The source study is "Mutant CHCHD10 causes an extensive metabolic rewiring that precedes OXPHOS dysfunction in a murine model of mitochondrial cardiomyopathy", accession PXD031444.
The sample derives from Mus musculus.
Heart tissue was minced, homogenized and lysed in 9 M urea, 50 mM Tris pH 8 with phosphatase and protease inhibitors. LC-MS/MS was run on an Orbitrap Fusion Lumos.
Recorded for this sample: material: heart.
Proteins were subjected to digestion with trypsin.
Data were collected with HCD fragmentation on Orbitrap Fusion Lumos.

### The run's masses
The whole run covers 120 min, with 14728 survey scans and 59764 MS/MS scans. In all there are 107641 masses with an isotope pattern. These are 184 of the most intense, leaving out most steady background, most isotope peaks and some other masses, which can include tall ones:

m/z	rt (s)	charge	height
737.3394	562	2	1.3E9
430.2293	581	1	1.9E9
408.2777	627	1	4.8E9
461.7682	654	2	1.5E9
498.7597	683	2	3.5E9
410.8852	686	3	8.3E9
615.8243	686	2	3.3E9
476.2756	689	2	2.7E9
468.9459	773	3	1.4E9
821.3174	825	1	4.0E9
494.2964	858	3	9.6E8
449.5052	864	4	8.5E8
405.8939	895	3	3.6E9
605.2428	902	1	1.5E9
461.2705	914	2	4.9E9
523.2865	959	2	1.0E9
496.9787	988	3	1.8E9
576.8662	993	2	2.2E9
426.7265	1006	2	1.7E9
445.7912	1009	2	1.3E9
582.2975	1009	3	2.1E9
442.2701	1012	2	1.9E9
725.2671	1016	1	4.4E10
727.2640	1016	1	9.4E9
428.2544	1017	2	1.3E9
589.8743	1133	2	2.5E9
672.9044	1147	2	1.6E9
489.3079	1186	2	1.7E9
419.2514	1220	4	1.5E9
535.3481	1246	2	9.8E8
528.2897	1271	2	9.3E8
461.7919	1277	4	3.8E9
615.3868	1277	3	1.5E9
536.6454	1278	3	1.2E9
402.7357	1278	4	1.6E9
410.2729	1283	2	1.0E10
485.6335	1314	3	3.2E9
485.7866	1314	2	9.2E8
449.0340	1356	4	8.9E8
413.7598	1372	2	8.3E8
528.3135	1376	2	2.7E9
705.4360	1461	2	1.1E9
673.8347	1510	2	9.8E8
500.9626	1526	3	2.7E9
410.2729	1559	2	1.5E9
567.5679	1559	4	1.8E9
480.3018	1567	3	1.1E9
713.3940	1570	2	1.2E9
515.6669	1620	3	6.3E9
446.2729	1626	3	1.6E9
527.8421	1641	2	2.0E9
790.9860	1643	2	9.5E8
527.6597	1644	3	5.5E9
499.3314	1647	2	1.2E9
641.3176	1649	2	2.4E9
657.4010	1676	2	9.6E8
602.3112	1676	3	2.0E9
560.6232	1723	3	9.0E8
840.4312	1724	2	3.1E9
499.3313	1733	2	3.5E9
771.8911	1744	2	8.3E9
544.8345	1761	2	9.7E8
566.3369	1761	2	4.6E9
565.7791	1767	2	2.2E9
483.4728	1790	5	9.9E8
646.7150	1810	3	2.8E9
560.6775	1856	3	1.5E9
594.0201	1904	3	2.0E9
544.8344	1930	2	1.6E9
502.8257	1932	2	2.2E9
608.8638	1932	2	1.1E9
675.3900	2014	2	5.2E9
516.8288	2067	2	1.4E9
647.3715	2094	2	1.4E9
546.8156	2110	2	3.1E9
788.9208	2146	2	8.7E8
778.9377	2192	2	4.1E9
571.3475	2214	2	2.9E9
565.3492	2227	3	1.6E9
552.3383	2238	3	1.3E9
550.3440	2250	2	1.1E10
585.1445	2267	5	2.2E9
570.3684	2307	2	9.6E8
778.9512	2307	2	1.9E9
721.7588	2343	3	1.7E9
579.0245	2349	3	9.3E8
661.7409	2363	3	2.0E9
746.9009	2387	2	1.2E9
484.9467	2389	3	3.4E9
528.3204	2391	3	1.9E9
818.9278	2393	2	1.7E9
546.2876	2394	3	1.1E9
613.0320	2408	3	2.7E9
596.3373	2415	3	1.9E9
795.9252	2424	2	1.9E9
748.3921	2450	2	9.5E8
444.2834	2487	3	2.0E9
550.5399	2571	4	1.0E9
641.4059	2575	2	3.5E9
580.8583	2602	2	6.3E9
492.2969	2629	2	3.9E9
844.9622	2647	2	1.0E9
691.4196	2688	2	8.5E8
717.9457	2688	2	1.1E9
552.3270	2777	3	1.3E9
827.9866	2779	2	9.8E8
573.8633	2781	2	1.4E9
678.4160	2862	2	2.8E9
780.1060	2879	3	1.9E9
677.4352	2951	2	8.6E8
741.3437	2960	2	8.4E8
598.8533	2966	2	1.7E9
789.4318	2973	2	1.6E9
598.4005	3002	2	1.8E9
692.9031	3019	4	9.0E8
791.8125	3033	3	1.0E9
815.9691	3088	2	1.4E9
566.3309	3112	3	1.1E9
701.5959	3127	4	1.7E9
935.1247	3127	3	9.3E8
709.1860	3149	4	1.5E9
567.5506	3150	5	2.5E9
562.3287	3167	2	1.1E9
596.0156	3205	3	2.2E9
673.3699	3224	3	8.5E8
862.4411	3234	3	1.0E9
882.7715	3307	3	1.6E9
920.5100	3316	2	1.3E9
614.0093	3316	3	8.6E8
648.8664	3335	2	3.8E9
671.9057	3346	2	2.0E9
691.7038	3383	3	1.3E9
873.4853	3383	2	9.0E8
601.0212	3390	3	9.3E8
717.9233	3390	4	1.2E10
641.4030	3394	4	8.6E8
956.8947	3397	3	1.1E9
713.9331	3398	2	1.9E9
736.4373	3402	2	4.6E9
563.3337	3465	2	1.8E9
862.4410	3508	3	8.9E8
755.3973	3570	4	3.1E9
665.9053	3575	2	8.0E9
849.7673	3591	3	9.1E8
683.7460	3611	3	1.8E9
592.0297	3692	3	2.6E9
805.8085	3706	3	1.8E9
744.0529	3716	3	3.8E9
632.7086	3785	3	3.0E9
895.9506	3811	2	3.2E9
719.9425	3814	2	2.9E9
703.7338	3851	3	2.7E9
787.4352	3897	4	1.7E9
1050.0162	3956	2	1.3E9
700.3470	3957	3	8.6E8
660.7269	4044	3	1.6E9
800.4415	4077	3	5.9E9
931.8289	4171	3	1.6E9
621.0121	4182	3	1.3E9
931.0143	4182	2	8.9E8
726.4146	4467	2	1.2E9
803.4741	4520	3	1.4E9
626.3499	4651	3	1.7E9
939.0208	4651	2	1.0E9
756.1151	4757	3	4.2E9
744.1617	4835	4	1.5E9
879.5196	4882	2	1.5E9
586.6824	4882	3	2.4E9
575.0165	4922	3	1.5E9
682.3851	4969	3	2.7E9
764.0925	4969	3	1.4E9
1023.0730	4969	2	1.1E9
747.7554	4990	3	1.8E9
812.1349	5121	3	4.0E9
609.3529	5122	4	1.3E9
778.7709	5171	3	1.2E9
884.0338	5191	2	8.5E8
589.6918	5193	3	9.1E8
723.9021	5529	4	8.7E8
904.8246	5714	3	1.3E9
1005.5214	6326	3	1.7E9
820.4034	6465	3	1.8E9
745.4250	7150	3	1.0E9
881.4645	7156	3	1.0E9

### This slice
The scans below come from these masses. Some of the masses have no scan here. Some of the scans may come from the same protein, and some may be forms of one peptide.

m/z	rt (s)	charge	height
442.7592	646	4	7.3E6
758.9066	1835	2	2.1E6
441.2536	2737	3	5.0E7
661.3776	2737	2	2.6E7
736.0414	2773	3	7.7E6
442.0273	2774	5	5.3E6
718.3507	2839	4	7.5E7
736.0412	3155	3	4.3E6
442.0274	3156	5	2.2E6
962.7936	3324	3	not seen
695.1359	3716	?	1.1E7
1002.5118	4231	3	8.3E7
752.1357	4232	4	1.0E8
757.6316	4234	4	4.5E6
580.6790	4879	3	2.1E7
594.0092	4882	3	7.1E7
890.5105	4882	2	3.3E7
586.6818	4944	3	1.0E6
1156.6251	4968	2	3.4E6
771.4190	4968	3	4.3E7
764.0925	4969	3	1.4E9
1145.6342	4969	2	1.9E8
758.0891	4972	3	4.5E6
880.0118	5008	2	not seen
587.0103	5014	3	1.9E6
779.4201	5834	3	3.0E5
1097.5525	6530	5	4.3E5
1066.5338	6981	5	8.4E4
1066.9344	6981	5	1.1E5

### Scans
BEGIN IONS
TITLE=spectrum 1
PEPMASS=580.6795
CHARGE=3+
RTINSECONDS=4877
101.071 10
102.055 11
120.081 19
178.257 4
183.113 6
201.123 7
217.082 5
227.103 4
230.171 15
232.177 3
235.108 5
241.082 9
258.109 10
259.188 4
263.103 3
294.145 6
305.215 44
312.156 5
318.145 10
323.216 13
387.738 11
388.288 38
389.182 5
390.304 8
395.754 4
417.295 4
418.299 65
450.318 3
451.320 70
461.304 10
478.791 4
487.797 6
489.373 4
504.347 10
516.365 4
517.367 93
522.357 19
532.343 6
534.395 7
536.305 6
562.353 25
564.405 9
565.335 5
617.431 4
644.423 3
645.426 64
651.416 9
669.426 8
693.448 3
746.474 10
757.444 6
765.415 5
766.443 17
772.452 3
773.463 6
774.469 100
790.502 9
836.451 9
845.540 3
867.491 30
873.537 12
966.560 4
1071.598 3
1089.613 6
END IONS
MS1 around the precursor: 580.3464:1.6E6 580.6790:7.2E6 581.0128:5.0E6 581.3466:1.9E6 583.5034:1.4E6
Best hit: [TMTpro]-LVQEVTD[Dehydrated]FAK[TMTpro]
Assignment confidence: 85%
Next best: other (15%)
Ion assignments: 101.071: imm(Q), 102.055: imm(E), 120.081: imm(F), 183.113: int(VT-H2O), 201.123: int(VT), 258.109: int(QE), 305.215: whole tag, 390.304: a1, 418.299: b1, 451.320: y1, 489.373: a2, 504.347: y2-H2O, 517.367: b2, 522.357: y2, 617.431: a3, 645.426: b3, 651.416: y3-H2O, 669.426: y3, 746.474: a4, 757.444: b4-NH3, 766.443: y4, 774.469: b4, 845.540: a5, 867.491: y5, 873.537: b5, 966.560: y6, 1071.598: b7

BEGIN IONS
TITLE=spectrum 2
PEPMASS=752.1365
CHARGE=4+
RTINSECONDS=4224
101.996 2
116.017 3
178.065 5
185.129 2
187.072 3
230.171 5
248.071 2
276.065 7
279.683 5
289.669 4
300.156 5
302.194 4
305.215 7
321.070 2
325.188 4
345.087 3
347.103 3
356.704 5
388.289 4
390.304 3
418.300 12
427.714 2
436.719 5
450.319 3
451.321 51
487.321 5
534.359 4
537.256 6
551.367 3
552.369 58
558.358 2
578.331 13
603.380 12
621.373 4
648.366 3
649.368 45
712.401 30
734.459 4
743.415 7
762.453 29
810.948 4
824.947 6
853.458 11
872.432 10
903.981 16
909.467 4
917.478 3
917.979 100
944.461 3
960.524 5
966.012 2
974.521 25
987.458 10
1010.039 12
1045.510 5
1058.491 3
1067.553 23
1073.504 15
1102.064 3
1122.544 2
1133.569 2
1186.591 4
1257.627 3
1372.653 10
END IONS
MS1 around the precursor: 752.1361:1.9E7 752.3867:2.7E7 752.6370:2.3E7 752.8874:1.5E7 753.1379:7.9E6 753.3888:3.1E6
Best hit: [TMTpro]-LC[Carbamidomethyl]AIPNLRENYGELADC[Carbamidomethyl]C[Carbamidomethyl]TK[TMTpro]
Assignment confidence: 99%
Ion assignments: 185.129: int(AI), 187.072: int(GE), 248.071: int(DC[Carbamidomethyl]-CO), 276.065: int(DC[Carbamidomethyl]), 300.156: int(GEL), 305.215: whole tag, 321.070: int(C[Carbamidomethyl]C[Carbamidomethyl]), 325.188: int(IPN), 347.103: int(ADC[Carbamidomethyl]), 356.704: y3++, 390.304: a1, 418.300: b1, 427.714: y4-H2O++, 436.719: y4++, 451.321: y1, 534.359: y2-H2O, 552.369: y2, 578.331: b2, 621.373: a3, 649.368: b3, 712.401: y3, 734.459: a4, 743.415: b10++, 762.453: b4, 824.947: b11++, 853.458: b12++, 872.432: y4, 909.467: b13-NH3++, 917.979: b13++, 966.012: b14-NH3++, 974.521: b14++, 987.458: y5, 1010.039: b15++, 1058.491: y6, 1067.553: b16++, 1122.544: y16++

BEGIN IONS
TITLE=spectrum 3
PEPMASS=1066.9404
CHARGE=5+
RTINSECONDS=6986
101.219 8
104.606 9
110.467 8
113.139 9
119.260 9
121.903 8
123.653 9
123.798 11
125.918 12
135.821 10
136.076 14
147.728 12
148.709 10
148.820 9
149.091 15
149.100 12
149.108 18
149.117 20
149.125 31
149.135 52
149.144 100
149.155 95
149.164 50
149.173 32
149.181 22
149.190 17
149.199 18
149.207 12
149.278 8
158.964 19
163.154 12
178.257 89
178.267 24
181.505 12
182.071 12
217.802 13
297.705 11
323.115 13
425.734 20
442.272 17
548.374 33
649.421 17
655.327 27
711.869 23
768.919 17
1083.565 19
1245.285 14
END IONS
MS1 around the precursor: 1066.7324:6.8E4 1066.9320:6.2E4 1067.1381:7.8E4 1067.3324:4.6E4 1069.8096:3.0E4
Best hit: [TMTpro]-HPYFYAPELLYYAEQYNEILTQC[Carbamidomethyl]C[Carbamidomethyl]AEADK[TMTpro]ESC[Carbamidomethyl]LTPK[TMTpro] at M+3
Assignment confidence: 55%
Next best: other (45%)
Ion assignments: 136.076: imm(Y), 442.272: b1, 548.374: y2, 649.421: y3, 655.327: b8++, 711.869: b9++, 1083.565: b6

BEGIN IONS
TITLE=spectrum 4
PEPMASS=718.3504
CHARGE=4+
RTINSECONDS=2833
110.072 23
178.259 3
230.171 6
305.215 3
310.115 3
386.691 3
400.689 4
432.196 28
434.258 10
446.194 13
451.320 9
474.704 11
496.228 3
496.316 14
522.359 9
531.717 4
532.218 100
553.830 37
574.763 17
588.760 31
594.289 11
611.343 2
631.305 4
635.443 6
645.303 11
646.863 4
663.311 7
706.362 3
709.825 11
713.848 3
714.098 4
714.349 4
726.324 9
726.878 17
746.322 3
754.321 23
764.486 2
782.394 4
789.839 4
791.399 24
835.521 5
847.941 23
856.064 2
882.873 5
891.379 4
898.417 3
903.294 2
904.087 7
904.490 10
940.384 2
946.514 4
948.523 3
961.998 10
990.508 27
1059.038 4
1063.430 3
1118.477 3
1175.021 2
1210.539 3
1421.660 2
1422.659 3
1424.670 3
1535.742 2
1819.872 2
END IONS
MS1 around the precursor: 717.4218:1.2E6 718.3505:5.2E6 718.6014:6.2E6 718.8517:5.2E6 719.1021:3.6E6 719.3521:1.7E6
Best hit: [TMTpro]-EC[Carbamidomethyl]C[Carbamidomethyl]HGDLLEC[Carbamidomethyl]ADDRAELAK[TMTpro]
Assignment confidence: 99%
Ion assignments: 110.072: imm(H), 305.215: whole tag, 310.115: int(HGD), 434.258: b1, 446.194: b4++, 451.320: y1, 474.704: b5++, 496.316: y6++, 522.359: y2, 532.218: b6++, 553.830: y7++, 588.760: b7++, 594.289: b2, 611.343: y8++, 635.443: y3, 645.303: b8++, 646.863: y9++, 706.362: y16+++, 709.825: b9++, 713.848: precursor-H2O++++, 714.098: precursor-NH3++++, 714.349: precursor-NH3++++ isotope, 726.324: a3, 726.878: y10++, 754.321: b3, 764.486: y4, 782.394: y11-H2O++, 789.839: b10++, 791.399: y11++, 835.521: y5, 847.941: y12++, 882.873: b12++, 891.379: b4, 904.490: y13++, 940.384: b13++, 961.998: y14++, 990.508: y15++, 1059.038: y16++, 1063.430: b6, 1118.477: b16++, 1175.021: b17++, 1210.539: b18++

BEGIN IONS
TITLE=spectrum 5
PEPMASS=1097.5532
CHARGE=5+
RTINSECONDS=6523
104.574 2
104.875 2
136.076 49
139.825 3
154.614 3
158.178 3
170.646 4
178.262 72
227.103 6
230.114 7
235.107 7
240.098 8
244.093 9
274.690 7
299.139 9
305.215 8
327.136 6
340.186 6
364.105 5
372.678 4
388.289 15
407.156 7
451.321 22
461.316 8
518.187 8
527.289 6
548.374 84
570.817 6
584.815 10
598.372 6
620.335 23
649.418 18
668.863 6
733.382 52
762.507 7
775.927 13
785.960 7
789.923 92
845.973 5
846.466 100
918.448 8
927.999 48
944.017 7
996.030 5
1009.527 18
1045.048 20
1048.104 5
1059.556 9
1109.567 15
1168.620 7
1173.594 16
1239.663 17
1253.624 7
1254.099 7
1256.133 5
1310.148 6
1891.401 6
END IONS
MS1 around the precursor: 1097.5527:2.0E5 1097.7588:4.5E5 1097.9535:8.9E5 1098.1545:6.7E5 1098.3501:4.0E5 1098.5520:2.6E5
Best hit: [TMTpro]-RHPYFYAPELLYYAEQYNEILTQC[Carbamidomethyl]C[Carbamidomethyl]AEADK[TMTpro]ESC[Carbamidomethyl]LTPK[TMTpro]
Assignment confidence: 99%
Ion assignments: 136.076: imm(Y), 227.103: int(PE), 230.114: int(TQ), 235.107: int(YA), 244.093: int(NE), 274.690: y2++, 299.139: int(YY-CO), 305.215: whole tag, 327.136: int(YY), 340.186: int(PEL), 407.156: int(YNE), 451.321: y1, 461.316: b1, 548.374: y2, 584.815: b6++, 598.372: b2, 620.335: b7++, 649.418: y3, 668.863: b8++, 733.382: b9++, 762.507: y4, 785.960: y8++, 789.923: b10++, 846.466: b11++, 927.999: b12++, 1009.527: b13++, 1045.048: b14++, 1109.567: b15++, 1168.620: b6, 1173.594: b16++, 1239.663: b7, 1253.624: y16++, 1310.148: y17++, 1891.401: b28-NH3++

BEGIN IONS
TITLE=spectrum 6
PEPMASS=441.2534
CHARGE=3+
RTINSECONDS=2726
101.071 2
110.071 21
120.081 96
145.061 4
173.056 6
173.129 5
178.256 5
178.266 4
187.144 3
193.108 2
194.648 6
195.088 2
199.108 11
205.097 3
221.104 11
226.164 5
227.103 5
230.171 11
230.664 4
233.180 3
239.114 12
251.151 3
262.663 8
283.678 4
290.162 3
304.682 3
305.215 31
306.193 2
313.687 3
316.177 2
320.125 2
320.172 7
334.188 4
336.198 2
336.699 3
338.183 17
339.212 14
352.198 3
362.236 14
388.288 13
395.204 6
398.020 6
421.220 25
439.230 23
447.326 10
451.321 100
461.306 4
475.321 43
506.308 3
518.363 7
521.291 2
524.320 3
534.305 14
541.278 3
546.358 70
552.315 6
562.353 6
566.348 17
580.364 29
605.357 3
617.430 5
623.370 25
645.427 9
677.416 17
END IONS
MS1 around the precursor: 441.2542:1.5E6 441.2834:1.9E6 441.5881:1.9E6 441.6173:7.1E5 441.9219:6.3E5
Best hit: SLHTLFGDK[TMTpro]
Assignment confidence: 99%
Ion assignments: 110.071: imm(H), 120.081: imm(F), 145.061: int(GD-CO), 173.056: int(GD), 173.129: a2, 205.097: int(FG), 221.104: int(HT-H2O), 226.164: y1++, 239.114: int(HT), 251.151: int(LH), 283.678: y2++, 305.215: whole tag, 320.125: int(FGD), 320.172: b3-H2O, 334.188: int(LHT-H2O), 338.183: b3, 352.198: int(LHT), 421.220: b4-H2O, 439.230: b4, 451.321: y1, 524.320: a5, 534.305: b5-H2O, 552.315: b5, 566.348: y2, 605.357: y3-H2O, 623.370: y3

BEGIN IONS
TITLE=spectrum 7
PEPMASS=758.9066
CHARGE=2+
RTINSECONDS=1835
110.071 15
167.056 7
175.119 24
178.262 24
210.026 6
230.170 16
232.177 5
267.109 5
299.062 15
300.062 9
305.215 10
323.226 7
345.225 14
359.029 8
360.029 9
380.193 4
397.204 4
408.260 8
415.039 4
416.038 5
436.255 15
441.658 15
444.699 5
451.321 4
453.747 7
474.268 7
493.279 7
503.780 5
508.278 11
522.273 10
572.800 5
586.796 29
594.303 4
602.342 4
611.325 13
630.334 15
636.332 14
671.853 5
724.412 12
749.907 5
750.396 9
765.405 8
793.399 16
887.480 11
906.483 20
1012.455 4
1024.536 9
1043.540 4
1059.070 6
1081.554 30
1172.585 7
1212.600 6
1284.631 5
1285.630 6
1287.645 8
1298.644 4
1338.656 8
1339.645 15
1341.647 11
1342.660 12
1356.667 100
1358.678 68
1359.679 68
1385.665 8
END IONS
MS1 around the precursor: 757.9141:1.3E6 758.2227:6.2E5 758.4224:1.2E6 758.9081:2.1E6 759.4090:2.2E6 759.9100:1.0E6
Best hit: [TMTpro]-MGHYLHEVAR
Assignment confidence: 99%
Ion assignments: 110.071: imm(H), 175.119: y1, 305.215: whole tag, 345.225: y3, 380.193: int(LHE), 408.260: a1, 436.255: b1, 453.747: b5++, 474.268: y4, 493.279: b2, 522.273: b6++, 586.796: b7++, 594.303: y5-NH3, 602.342: a3, 611.325: y5, 630.334: b3, 636.332: b8++, 671.853: b9++, 724.412: y6, 749.907: precursor-H2O++, 750.396: precursor-NH3++, 765.405: a4, 793.399: b4, 887.480: y7, 906.483: b5, 1024.536: y8, 1043.540: b6, 1081.554: y9, 1172.585: b7

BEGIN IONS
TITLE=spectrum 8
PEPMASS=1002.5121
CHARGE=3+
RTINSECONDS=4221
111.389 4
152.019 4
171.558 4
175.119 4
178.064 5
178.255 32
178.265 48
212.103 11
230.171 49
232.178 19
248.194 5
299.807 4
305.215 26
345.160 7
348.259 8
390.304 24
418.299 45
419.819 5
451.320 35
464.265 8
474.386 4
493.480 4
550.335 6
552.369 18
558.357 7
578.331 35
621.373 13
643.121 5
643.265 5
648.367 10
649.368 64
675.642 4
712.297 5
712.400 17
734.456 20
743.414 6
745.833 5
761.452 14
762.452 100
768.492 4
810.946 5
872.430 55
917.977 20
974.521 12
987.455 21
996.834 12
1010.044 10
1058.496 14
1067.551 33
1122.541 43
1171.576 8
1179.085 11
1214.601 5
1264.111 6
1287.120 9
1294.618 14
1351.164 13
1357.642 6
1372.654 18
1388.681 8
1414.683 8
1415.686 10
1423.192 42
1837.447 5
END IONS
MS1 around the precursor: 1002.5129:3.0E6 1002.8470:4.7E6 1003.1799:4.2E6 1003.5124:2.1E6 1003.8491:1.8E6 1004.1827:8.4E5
The same neutral mass as scan 2, at another charge and at about the same time. Recurring here: scan 2's b16++, y1, y2, y3, y4, y5, y6 and y16++.
Best hit: [TMTpro]-LC[Carbamidomethyl]AIPNLRENYGELADC[Carbamidomethyl]C[Carbamidomethyl]TK[TMTpro]
Assignment confidence: 99%
Ion assignments: 212.103: int(PN), 305.215: whole tag, 345.160: int(C[Carbamidomethyl]AI), 390.304: a1, 418.299: b1, 451.320: y1, 550.335: a2, 552.369: y2, 578.331: b2, 621.373: a3, 649.368: b3, 712.400: y3, 734.456: a4, 743.414: b10++, 762.452: b4, 872.430: y4, 917.977: b13++, 974.521: b14++, 987.455: y5, 996.834: precursor-NH3+++, 1010.044: b15++, 1058.496: y6, 1067.551: b16++, 1122.541: y16++, 1171.576: y7, 1179.085: y17++, 1214.601: y18++, 1294.618: y19++, 1357.642: y9

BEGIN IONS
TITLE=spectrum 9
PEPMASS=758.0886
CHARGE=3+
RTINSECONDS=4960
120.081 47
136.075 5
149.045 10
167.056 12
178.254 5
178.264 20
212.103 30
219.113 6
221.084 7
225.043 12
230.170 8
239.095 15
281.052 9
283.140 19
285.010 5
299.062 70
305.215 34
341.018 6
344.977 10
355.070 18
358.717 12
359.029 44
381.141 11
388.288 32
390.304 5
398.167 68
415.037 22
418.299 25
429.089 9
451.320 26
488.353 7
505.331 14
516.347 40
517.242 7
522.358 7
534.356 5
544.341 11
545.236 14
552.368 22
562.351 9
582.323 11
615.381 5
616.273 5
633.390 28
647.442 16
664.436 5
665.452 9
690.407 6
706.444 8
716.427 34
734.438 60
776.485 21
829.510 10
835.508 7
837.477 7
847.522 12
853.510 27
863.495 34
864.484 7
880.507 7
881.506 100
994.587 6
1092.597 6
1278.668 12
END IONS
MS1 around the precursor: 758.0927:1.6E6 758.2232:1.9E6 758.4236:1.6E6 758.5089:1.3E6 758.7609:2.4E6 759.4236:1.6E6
Best hit: no reliable match

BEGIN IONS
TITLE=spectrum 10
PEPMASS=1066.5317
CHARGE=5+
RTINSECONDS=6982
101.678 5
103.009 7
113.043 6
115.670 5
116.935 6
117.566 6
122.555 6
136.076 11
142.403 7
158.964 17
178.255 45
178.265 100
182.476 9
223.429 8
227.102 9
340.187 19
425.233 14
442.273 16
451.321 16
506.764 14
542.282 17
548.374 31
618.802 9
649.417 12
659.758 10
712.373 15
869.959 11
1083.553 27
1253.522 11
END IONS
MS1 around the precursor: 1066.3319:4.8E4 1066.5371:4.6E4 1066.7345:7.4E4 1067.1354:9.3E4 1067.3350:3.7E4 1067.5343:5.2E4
Best hit: [TMTpro]-HPYFYAPELLYYAEQYNEILTQC[Carbamidomethyl]C[Carbamidomethyl]AEADK[TMTpro]ESC[Carbamidomethyl]LTPK[TMTpro] at M+1
Assignment confidence: 50%
Next best: [TMTpro]-HPYFYAPELLYYAEQYN[Deamidated]EILTQC[Carbamidomethyl]C[Carbamidomethyl]AEADK[TMTpro]ESC[Carbamidomethyl]LTPK[TMTpro] (5%); other (45%)
The extra dalton could be deamidation or an isotope peak.
Ion assignments (best match): 136.076: imm(Y), 340.187: int(PEL), 425.233: b4++, 442.273: b1, 451.321: y1, 506.764: b5++, 542.282: b6++, 548.374: y2, 649.417: y3, 1083.553: b6

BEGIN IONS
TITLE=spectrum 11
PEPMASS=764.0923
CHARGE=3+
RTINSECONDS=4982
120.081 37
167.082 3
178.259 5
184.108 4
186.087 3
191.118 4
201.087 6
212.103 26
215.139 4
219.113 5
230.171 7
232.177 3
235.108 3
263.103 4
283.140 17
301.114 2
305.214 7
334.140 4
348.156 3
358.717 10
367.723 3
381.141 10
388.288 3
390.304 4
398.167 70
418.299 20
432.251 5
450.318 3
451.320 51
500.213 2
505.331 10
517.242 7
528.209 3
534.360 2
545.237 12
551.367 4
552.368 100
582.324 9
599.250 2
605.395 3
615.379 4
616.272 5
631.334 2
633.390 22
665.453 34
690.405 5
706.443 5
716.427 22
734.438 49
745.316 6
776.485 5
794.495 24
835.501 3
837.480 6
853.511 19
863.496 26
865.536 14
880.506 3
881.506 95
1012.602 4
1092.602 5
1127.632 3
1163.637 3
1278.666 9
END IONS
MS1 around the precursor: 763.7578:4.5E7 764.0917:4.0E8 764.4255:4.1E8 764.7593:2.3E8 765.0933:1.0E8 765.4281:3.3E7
Best hit: [TMTpro]-LSQTFPNADFAEITK[TMTpro]
Assignment confidence: 99%
Ion assignments: 120.081: imm(F), 184.108: int(PN-CO), 186.087: int(NA), 191.118: int(FA-CO), 201.087: int(AE), 212.103: int(PN), 215.139: int(IT), 219.113: int(FA), 235.108: int(DF-CO), 263.103: int(DF), 283.140: int(PNA), 301.114: int(NAD), 305.214: whole tag, 334.140: int(ADF), 348.156: int(FAE), 390.304: a1, 398.167: int(PNAD), 418.299: b1, 451.320: y1, 505.331: b2, 534.360: y2-H2O, 545.237: int(PNADF), 552.368: y2, 605.395: a3, 615.379: b3-H2O, 616.272: int(PNADFA), 633.390: b3, 665.453: y3, 706.443: a4, 716.427: b4-H2O, 734.438: b4, 776.485: y4-H2O, 794.495: y4, 853.511: a5, 863.496: b5-H2O, 865.536: y5, 881.506: b5, 1012.602: y6, 1092.602: b7, 1127.632: y7, 1163.637: b8, 1278.666: b9

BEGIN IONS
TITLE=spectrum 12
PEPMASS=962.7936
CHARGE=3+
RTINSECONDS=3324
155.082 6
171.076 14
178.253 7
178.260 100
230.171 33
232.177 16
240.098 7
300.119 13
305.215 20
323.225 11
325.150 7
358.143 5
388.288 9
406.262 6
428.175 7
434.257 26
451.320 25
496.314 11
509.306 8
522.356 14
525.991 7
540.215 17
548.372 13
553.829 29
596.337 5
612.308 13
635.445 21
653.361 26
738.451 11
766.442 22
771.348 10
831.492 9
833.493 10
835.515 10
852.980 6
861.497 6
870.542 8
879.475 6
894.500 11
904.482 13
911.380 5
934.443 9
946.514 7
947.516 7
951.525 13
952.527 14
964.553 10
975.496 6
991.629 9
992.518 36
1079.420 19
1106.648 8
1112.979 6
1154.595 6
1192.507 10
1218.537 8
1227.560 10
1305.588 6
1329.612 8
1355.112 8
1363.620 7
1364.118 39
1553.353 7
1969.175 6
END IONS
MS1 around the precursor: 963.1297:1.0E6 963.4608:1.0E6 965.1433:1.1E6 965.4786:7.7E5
Against scan 4, the neutral mass is about 15.99 Da heavier. Shared peaks include scan 4's b1, y1, y2, y3, y5, y6++, y7++ and y13++. Moved by the same mass, divided by the ion's charge: scan 4's b6 to 1079.420, b6++ to 540.215, b18++ to 1218.537.
Best hit: [TMTpro]-EC[Carbamidomethyl]C[Carbamidomethyl]H[Oxidation]GDLLEC[Carbamidomethyl]ADDRAELAK[TMTpro]
Assignment confidence: 70%
Next best: other (30%)
Ion assignments: 305.215: whole tag, 406.262: a1, 434.257: b1, 451.320: y1, 496.314: y6++, 522.356: y2, 540.215: b6++, 553.829: y7++, 635.445: y3, 835.515: y5, 904.482: y13++, 991.629: y6, 1079.420: b6, 1106.648: y7, 1192.507: b7, 1218.537: b18++, 1305.588: b8

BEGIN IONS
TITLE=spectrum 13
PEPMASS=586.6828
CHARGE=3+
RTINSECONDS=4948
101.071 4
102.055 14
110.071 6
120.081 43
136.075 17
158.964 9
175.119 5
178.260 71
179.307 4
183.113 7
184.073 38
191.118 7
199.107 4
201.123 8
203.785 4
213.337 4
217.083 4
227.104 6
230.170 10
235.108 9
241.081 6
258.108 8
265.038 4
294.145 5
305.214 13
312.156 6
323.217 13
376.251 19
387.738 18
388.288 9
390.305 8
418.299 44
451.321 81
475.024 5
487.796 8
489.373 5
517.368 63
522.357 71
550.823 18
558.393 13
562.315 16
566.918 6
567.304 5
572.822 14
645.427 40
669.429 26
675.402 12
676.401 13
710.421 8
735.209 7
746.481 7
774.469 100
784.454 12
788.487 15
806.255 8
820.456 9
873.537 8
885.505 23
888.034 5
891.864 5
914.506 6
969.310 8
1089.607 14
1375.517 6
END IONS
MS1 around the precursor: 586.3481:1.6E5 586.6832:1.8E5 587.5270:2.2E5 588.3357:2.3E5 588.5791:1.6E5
Relative to scan 1, this peptide measures about 18.01 Da heavier. The peaks in common include scan 1's b1, b2, b3, b4, b5, y1, y2 and y3. Shifted by that mass: scan 1's b7 to 1089.607, y4 to 784.454, y5 to 885.505.
Best hit: [TMTpro]-LVQEVTDFAK[TMTpro]
Assignment confidence: 99%
Ion assignments: 101.071: imm(Q), 102.055: imm(E), 120.081: imm(F), 183.113: int(VT-H2O), 201.123: int(VT), 217.083: int(TD), 258.108: int(QE), 305.214: whole tag, 390.305: a1, 418.299: b1, 451.321: y1, 489.373: a2, 517.368: b2, 522.357: y2, 645.427: b3, 669.429: y3, 774.469: b4, 784.454: y4, 873.537: b5, 885.505: y5, 1089.607: b7

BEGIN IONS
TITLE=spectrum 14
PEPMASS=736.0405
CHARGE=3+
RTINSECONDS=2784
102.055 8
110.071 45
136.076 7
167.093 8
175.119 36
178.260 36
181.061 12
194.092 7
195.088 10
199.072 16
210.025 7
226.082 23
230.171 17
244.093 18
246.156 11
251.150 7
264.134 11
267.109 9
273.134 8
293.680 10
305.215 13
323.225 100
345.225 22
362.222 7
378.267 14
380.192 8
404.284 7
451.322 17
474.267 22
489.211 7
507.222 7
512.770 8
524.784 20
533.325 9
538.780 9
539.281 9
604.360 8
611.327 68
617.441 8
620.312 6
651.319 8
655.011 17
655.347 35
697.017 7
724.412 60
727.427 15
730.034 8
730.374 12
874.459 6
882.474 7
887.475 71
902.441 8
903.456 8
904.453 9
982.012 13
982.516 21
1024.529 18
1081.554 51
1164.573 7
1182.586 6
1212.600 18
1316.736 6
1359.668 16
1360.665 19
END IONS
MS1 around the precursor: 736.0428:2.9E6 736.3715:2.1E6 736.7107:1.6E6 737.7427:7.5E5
Relative to scan 7, the neutral mass is about 689.30 Da heavier. The peaks in common include scan 7's y1, y3, y4, y5, y6, y7, y8 and y9. Shifted by that mass: scan 7's b2 to 1182.586 (b8 here).
Best hit: [TMTpro]-ENPTTFMGHYLHEVAR
Assignment confidence: 99%
Ion assignments: 102.055: imm(E), 110.071: imm(H), 136.076: imm(Y), 167.093: int(GH-CO), 175.119: y1, 195.088: int(GH), 246.156: y2, 251.150: int(LH), 267.109: int(HE), 305.215: whole tag, 345.225: y3, 380.192: int(LHE), 474.267: y4, 512.770: y8++, 611.327: y5, 651.319: b9-H2O++, 724.412: y6, 730.034: precursor-H2O+++, 730.374: precursor-H2O+++ isotope, 887.475: y7, 1024.529: y8, 1081.554: y9, 1164.573: b8-H2O, 1182.586: b8, 1212.600: y10, 1359.668: y11, 1360.665: y11 isotope

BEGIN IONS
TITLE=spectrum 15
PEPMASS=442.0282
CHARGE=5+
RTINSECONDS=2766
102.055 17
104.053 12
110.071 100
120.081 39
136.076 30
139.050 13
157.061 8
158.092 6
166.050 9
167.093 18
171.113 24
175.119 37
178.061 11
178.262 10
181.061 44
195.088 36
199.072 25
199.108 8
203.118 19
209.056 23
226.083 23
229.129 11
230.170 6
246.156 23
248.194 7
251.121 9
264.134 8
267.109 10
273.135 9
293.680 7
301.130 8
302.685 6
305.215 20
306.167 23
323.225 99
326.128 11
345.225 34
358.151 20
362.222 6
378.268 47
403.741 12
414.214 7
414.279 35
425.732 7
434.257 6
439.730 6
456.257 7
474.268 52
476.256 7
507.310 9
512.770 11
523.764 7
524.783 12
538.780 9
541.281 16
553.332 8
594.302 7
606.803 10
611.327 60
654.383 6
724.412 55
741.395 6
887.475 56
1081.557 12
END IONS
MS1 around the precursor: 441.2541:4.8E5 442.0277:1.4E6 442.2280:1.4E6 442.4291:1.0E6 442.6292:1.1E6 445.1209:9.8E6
The same neutral mass as scan 14, in a different charge state and at about the same time. The peaks in common include scan 14's y2, y3, y4, y5, y6, y7, y8++ and y9.
Best hit: [TMTpro]-ENPTTFMGHYLHEVAR
Assignment confidence: 99%
Ion assignments: 102.055: imm(E), 104.053: imm(M), 110.071: imm(H), 120.081: imm(F), 136.076: imm(Y), 158.092: y1-NH3, 167.093: int(GH-CO), 171.113: int(VA), 175.119: y1, 195.088: int(GH), 199.108: int(PT), 229.129: y2-NH3, 246.156: y2, 267.109: int(HE), 273.135: int(HY-CO), 301.130: int(HY), 305.215: whole tag, 306.167: y5++, 326.128: int(MGH), 345.225: y3, 358.151: int(GHY), 414.214: int(HYL), 434.257: b1, 456.257: y4-H2O, 474.268: y4, 512.770: y8++, 541.281: y9++, 594.302: y5-NH3, 606.803: y10++, 611.327: y5, 724.412: y6, 887.475: y7, 1081.557: y9

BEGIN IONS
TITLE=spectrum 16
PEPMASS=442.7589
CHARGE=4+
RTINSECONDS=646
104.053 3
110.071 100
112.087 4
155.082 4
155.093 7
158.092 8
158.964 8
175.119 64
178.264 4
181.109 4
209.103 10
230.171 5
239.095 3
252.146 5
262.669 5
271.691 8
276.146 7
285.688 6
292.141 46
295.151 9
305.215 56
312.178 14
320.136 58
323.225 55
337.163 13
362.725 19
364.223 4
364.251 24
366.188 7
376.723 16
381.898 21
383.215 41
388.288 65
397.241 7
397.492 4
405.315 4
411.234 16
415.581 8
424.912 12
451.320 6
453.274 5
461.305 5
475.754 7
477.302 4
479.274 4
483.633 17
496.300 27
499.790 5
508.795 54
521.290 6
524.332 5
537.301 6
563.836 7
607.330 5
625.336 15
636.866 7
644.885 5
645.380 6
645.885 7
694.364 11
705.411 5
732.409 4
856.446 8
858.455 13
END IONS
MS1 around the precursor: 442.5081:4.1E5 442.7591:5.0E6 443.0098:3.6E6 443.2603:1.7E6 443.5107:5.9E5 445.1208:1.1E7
Best hit: [TMTpro]-EAHK[TMTpro]S[Dehydrated]EIAHR
Assignment confidence: 60%
Next best: [TMTpro]-EAHK[TMTpro]SE[Dehydrated]IAHR (25%)
Too few site-determining ions to place the modification firmly.
Ion assignments (best match): 110.071: imm(H), 112.087: imm(R-NH3), 158.092: y1-NH3, 175.119: y1, 295.151: y2-NH3, 305.215: whole tag, 312.178: y2, 366.188: y3-NH3, 381.898: b5+++, 383.215: y3, 424.912: b6+++, 477.302: a2, 479.274: y4-NH3, 496.300: y4, 563.836: y7++, 607.330: y5-H2O, 625.336: y5, 636.866: b6++, 694.364: y6

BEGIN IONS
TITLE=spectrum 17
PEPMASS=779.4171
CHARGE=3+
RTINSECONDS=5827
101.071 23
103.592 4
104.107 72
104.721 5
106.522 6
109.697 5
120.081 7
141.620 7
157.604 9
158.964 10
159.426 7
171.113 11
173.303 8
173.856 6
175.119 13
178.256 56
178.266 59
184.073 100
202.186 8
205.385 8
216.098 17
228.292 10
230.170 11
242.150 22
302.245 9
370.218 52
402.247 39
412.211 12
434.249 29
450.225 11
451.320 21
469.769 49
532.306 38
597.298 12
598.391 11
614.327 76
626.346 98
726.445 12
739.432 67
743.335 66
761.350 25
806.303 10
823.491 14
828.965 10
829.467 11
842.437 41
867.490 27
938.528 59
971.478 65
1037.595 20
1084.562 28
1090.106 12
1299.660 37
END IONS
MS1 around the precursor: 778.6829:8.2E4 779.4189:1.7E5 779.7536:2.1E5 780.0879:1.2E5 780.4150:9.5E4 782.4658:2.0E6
Best hit: [TMTpro]-SSFLQAVSQLEVEPDINR
Assignment confidence: 99%
Ion assignments: 101.071: imm(Q), 120.081: imm(F), 171.113: int(AV), 175.119: y1, 216.098: int(SQ), 242.150: int(LQ), 402.247: y3, 597.298: y5-NH3, 614.327: y5, 626.346: b3, 739.432: b4, 842.437: y7, 867.490: b5, 938.528: b6, 971.478: y8, 1037.595: b7, 1084.562: y9, 1299.660: y11

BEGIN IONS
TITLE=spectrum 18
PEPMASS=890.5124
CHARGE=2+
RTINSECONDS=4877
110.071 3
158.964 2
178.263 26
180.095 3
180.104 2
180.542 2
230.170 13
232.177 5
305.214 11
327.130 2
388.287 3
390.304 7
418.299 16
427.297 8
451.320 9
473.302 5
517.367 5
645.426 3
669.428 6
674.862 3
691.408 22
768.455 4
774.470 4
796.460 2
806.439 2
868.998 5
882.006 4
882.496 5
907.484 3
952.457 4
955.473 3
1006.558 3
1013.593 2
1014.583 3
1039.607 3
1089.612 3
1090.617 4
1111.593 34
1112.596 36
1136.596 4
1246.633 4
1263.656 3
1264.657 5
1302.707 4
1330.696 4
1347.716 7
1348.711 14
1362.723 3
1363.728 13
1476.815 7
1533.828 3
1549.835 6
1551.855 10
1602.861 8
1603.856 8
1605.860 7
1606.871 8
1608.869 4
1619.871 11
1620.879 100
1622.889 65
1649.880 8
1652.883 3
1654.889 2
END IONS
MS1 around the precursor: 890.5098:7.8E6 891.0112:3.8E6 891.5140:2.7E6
Relative to scan 13, the neutral mass is about 21.98 Da heavier. The peaks in common include that scan's b1, b2, b3, b4, y1 and y3. Moved by the same mass: that scan's b7 to 1111.593, y4 to 806.439, y5 to 907.484.
Best hit: [TMTpro]-LVQEVTDFAK[TMTpro] with a sodium ion in place of a proton (+21.982 Da); the site is not settled
Assignment confidence: 90%
Ion assignments: 305.214: whole tag, 390.304: a1, 418.299: b1, 451.320: y1, 517.367: b2, 645.426: b3, 669.428: y3, 774.470: b4, 806.439: y4, 882.006: precursor-NH3++, 907.484: y5, 1006.558: y6, 1111.593: b7, 1112.596: b7 isotope, 1246.633: y8-NH3, 1263.656: y8, 1362.723: y9

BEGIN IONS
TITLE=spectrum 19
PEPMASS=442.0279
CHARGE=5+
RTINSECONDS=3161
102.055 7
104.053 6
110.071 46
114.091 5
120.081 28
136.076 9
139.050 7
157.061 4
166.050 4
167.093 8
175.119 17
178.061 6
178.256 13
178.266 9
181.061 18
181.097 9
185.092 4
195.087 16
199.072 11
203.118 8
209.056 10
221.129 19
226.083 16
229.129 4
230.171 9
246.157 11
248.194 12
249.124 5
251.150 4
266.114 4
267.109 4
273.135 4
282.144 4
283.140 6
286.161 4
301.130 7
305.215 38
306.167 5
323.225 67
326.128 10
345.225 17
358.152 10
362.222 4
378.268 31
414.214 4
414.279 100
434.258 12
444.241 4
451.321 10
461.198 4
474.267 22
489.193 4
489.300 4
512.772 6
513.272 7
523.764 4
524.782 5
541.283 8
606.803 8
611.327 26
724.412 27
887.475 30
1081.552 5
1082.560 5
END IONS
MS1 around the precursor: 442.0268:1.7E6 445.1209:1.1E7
Same precursor as scan 15, but 7 min later. Shared peaks include that scan's y5, y5++, y6, y7, y8++, y9, y9++ and y10++.
Best hit: [TMTpro]-ENPTTFMGHYLHEVAR
Assignment confidence: 99%
Ion assignments: 102.055: imm(E), 104.053: imm(M), 110.071: imm(H), 120.081: imm(F), 136.076: imm(Y), 175.119: y1, 229.129: y2-NH3, 246.157: y2, 305.215: whole tag, 306.167: y5++, 326.128: int(MGH), 345.225: y3, 358.152: int(GHY), 414.214: int(HYL), 434.258: b1, 444.241: y7++, 474.267: y4, 489.193: int(MGHY), 512.772: y8++, 513.272: y8++ isotope, 541.283: y9++, 606.803: y10++, 611.327: y5, 724.412: y6, 887.475: y7, 1081.552: y9, 1082.560: y9 isotope

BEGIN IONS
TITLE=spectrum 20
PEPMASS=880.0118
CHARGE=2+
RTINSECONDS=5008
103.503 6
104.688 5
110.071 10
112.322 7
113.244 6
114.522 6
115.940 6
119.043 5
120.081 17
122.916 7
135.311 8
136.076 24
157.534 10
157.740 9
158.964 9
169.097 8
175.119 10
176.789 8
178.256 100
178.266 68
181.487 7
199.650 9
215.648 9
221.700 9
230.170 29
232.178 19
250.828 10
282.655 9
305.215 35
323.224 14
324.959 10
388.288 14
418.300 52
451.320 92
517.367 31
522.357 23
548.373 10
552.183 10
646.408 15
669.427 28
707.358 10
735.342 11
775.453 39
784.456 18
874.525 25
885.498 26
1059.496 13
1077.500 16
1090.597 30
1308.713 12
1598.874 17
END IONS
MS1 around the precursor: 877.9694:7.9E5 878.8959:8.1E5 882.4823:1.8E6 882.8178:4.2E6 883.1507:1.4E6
Against scan 13, this peptide measures about 0.98 Da heavier. Shared peaks include scan 13's b1, b2, y1, y2, y3, y4 and y5. Moved by the same mass: scan 13's b3 to 646.408, b4 to 775.453, b5 to 874.525, b7 to 1090.597.
Best hit: [TMTpro]-LVQ[Deamidated]EVTDFAK[TMTpro]
Assignment confidence: 99%
Ion assignments: 120.081: imm(F), 305.215: whole tag, 418.300: b1, 451.320: y1, 517.367: b2, 522.357: y2, 646.408: b3, 669.427: y3, 775.453: b4, 784.456: y4, 874.525: b5, 885.498: y5, 1090.597: b7, 1308.713: b9

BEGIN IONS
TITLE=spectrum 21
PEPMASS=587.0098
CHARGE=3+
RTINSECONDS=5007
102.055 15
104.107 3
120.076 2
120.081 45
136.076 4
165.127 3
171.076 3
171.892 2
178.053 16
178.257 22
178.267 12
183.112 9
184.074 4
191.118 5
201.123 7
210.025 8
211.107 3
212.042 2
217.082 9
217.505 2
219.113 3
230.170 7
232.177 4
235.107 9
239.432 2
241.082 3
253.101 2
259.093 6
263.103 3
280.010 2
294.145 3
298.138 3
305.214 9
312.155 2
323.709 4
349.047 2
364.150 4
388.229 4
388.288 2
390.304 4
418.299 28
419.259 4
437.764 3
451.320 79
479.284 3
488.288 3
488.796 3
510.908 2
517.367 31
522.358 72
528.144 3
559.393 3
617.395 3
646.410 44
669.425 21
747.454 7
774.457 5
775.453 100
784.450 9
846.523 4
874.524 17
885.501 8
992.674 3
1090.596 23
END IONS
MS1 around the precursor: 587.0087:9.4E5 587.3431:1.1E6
Same neutral mass as scan 20, at another charge and at about the same time. The peaks in common include scan 20's b4, b5, b7, y1, y2, y3, y4 and y5.
Best hit: [TMTpro]-LVQ[Deamidated]EVTDFAK[TMTpro]
Assignment confidence: 99%
Ion assignments: 102.055: imm(E), 120.081: imm(F), 183.112: int(VT-H2O), 191.118: int(FA-CO), 201.123: int(VT), 217.082: int(TD), 219.113: int(FA), 235.107: int(DF-CO), 241.082: int(Q[Deamidated]E-H2O), 259.093: int(Q[Deamidated]E), 263.103: int(DF), 305.214: whole tag, 364.150: int(TDF), 390.304: a1, 418.299: b1, 451.320: y1, 517.367: b2, 522.358: y2, 646.410: b3, 669.425: y3, 747.454: a4, 775.453: b4, 784.450: y4, 846.523: a5, 874.524: b5, 885.501: y5, 1090.596: b7

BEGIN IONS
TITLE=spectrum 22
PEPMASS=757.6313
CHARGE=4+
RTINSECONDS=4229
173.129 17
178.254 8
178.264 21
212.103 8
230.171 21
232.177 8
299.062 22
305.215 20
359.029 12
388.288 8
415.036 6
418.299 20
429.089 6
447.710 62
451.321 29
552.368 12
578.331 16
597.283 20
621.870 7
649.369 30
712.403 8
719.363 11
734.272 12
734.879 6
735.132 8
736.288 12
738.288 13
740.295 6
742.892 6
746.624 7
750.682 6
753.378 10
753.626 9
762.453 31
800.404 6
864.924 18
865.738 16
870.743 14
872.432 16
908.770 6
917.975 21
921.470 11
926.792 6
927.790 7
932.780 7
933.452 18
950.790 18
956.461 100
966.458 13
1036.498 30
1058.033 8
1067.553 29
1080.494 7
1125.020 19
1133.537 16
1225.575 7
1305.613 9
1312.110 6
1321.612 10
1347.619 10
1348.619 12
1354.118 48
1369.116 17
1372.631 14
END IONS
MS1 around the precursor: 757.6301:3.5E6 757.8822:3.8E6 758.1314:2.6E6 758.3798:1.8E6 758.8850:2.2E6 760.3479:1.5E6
Relative to scan 2, this peptide measures about 21.98 Da heavier. Recurring here: that scan's b2, b3, b4, b13++, y1, y2, y3 and y4. Shifted by that mass, divided by the ion's charge: that scan's y6 to 1080.494, y16++ to 1133.537.
Best hit: [TMTpro]-LC[Carbamidomethyl]AIPNLRENYGELADC[Carbamidomethyl]C[Carbamidomethyl]TK[TMTpro] with a sodium ion in place of a proton (+21.982 Da) (unlocalised)
Assignment confidence: 90%
Ion assignments: 305.215: whole tag, 418.299: b1, 451.321: y1, 552.368: y2, 578.331: b2, 597.283: y7++, 621.870: b8++, 649.369: b3, 712.403: y3, 753.378: precursor-NH3++++, 753.626: precursor-NH3++++ isotope, 762.453: b4, 870.743: y19+++, 872.432: y4, 917.975: b13++, 1080.494: y6, 1125.020: y16-NH3++, 1133.537: y16++, 1225.575: y18++, 1305.613: y19++

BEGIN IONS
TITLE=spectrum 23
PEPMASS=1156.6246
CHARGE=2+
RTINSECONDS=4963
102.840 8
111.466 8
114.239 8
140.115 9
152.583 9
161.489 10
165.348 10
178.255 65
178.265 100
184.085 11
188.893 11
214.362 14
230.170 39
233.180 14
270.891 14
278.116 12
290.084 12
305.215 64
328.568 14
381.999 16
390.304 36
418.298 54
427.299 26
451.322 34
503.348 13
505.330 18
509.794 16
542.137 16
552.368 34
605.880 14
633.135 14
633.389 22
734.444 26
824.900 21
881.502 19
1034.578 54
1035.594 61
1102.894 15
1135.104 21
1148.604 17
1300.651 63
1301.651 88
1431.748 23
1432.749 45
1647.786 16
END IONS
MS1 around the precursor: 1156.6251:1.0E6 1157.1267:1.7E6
Against scan 11, this peptide measures about 21.98 Da heavier. Shared peaks include that scan's b1, b2, b3, b4, b5, y1 and y2. Moved by the same mass: scan 11's b9 to 1300.651.
Best hit: [TMTpro]-LSQTFPNADFAEITK[TMTpro] with a sodium ion in place of a proton (+21.982 Da) (unlocalised)
Assignment confidence: 90%
Ion assignments: 305.215: whole tag, 390.304: a1, 418.298: b1, 451.322: y1, 505.330: b2, 552.368: y2, 633.389: b3, 734.444: b4, 881.502: b5, 1300.651: b9, 1301.651: b9 isotope, 1431.748: y10, 1647.786: b12

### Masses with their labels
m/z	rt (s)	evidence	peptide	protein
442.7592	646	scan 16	[TMTpro]-EAHK[TMTpro]S[Dehydrated]EIAHR (site uncertain)	Alb
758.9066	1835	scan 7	[TMTpro]-MGHYLHEVAR	Alb
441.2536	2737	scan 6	SLHTLFGDK[TMTpro]	Alb
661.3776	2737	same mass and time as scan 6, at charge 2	SLHTLFGDK[TMTpro]	Alb
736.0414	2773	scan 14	[TMTpro]-ENPTTFMGHYLHEVAR	Alb
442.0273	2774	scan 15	[TMTpro]-ENPTTFMGHYLHEVAR	Alb
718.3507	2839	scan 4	[TMTpro]-EC[Carbamidomethyl]C[Carbamidomethyl]HGDLLEC[Carbamidomethyl]ADDRAELAK[TMTpro]	Alb
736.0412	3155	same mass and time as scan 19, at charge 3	[TMTpro]-ENPTTFMGHYLHEVAR	Alb
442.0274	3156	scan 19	[TMTpro]-ENPTTFMGHYLHEVAR	Alb
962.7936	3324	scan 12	[TMTpro]-EC[Carbamidomethyl]C[Carbamidomethyl]H[Oxidation]GDLLEC[Carbamidomethyl]ADDRAELAK[TMTpro] (uncertain)	Alb, if the peptide is right
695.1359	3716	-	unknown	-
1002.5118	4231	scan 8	[TMTpro]-LC[Carbamidomethyl]AIPNLRENYGELADC[Carbamidomethyl]C[Carbamidomethyl]TK[TMTpro]	Alb
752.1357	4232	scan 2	[TMTpro]-LC[Carbamidomethyl]AIPNLRENYGELADC[Carbamidomethyl]C[Carbamidomethyl]TK[TMTpro]	Alb
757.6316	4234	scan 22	[TMTpro]-LC[Carbamidomethyl]AIPNLRENYGELADC[Carbamidomethyl]C[Carbamidomethyl]TK[TMTpro] with a sodium ion in place of a proton (+21.982 Da); the site is not settled	Alb
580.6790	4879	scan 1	[TMTpro]-LVQEVTD[Dehydrated]FAK[TMTpro]	Alb
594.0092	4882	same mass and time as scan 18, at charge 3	[TMTpro]-LVQEVTDFAK[TMTpro] plus a sodium ion in place of a proton (+21.982 Da), site not determined	Alb
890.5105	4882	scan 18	[TMTpro]-LVQEVTDFAK[TMTpro] with a sodium ion in place of a proton (+21.982 Da); the site is not settled	Alb
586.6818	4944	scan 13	[TMTpro]-LVQEVTDFAK[TMTpro]	Alb
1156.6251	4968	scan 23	[TMTpro]-LSQTFPNADFAEITK[TMTpro], carrying a sodium ion in place of a proton (+21.982 Da) at an undetermined site	Alb
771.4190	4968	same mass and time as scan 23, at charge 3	[TMTpro]-LSQTFPNADFAEITK[TMTpro] with a sodium ion in place of a proton (+21.982 Da) (unlocalised)	Alb
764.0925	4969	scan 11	[TMTpro]-LSQTFPNADFAEITK[TMTpro]	Alb
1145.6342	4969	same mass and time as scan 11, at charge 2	[TMTpro]-LSQTFPNADFAEITK[TMTpro]	Alb
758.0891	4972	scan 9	unknown	-
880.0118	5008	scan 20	[TMTpro]-LVQ[Deamidated]EVTDFAK[TMTpro]	Alb
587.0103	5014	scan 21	[TMTpro]-LVQ[Deamidated]EVTDFAK[TMTpro]	Alb
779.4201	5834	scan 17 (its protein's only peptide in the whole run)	[TMTpro]-SSFLQAVSQLEVEPDINR	Ppp2r3d (rests on one peptide)
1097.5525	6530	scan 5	[TMTpro]-RHPYFYAPELLYYAEQYNEILTQC[Carbamidomethyl]C[Carbamidomethyl]AEADK[TMTpro]ESC[Carbamidomethyl]LTPK[TMTpro]	Alb
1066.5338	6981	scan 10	[TMTpro]-HPYFYAPELLYYAEQYNEILTQC[Carbamidomethyl]C[Carbamidomethyl]AEADK[TMTpro]ESC[Carbamidomethyl]LTPK[TMTpro] at M+1 (only a guess)	Alb, if the peptide is right
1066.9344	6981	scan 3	[TMTpro]-HPYFYAPELLYYAEQYNEILTQC[Carbamidomethyl]C[Carbamidomethyl]AEADK[TMTpro]ESC[Carbamidomethyl]LTPK[TMTpro] at M+3 (uncertain)	Alb, if the peptide is right

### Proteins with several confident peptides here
- Scans 1, 2, 4, 5, 6, 7, 8, 11, 13, 14, 15, 16, 18, 19, 20, 21, 22 and 23: 9 peptides of Albumin (Alb, P07724). These scans cover residues 25-34, 66-75, 89-117, 153-205, 243-257 and 268-286 of its 608 residues. Scans 3, 10 and 12 may belong here too.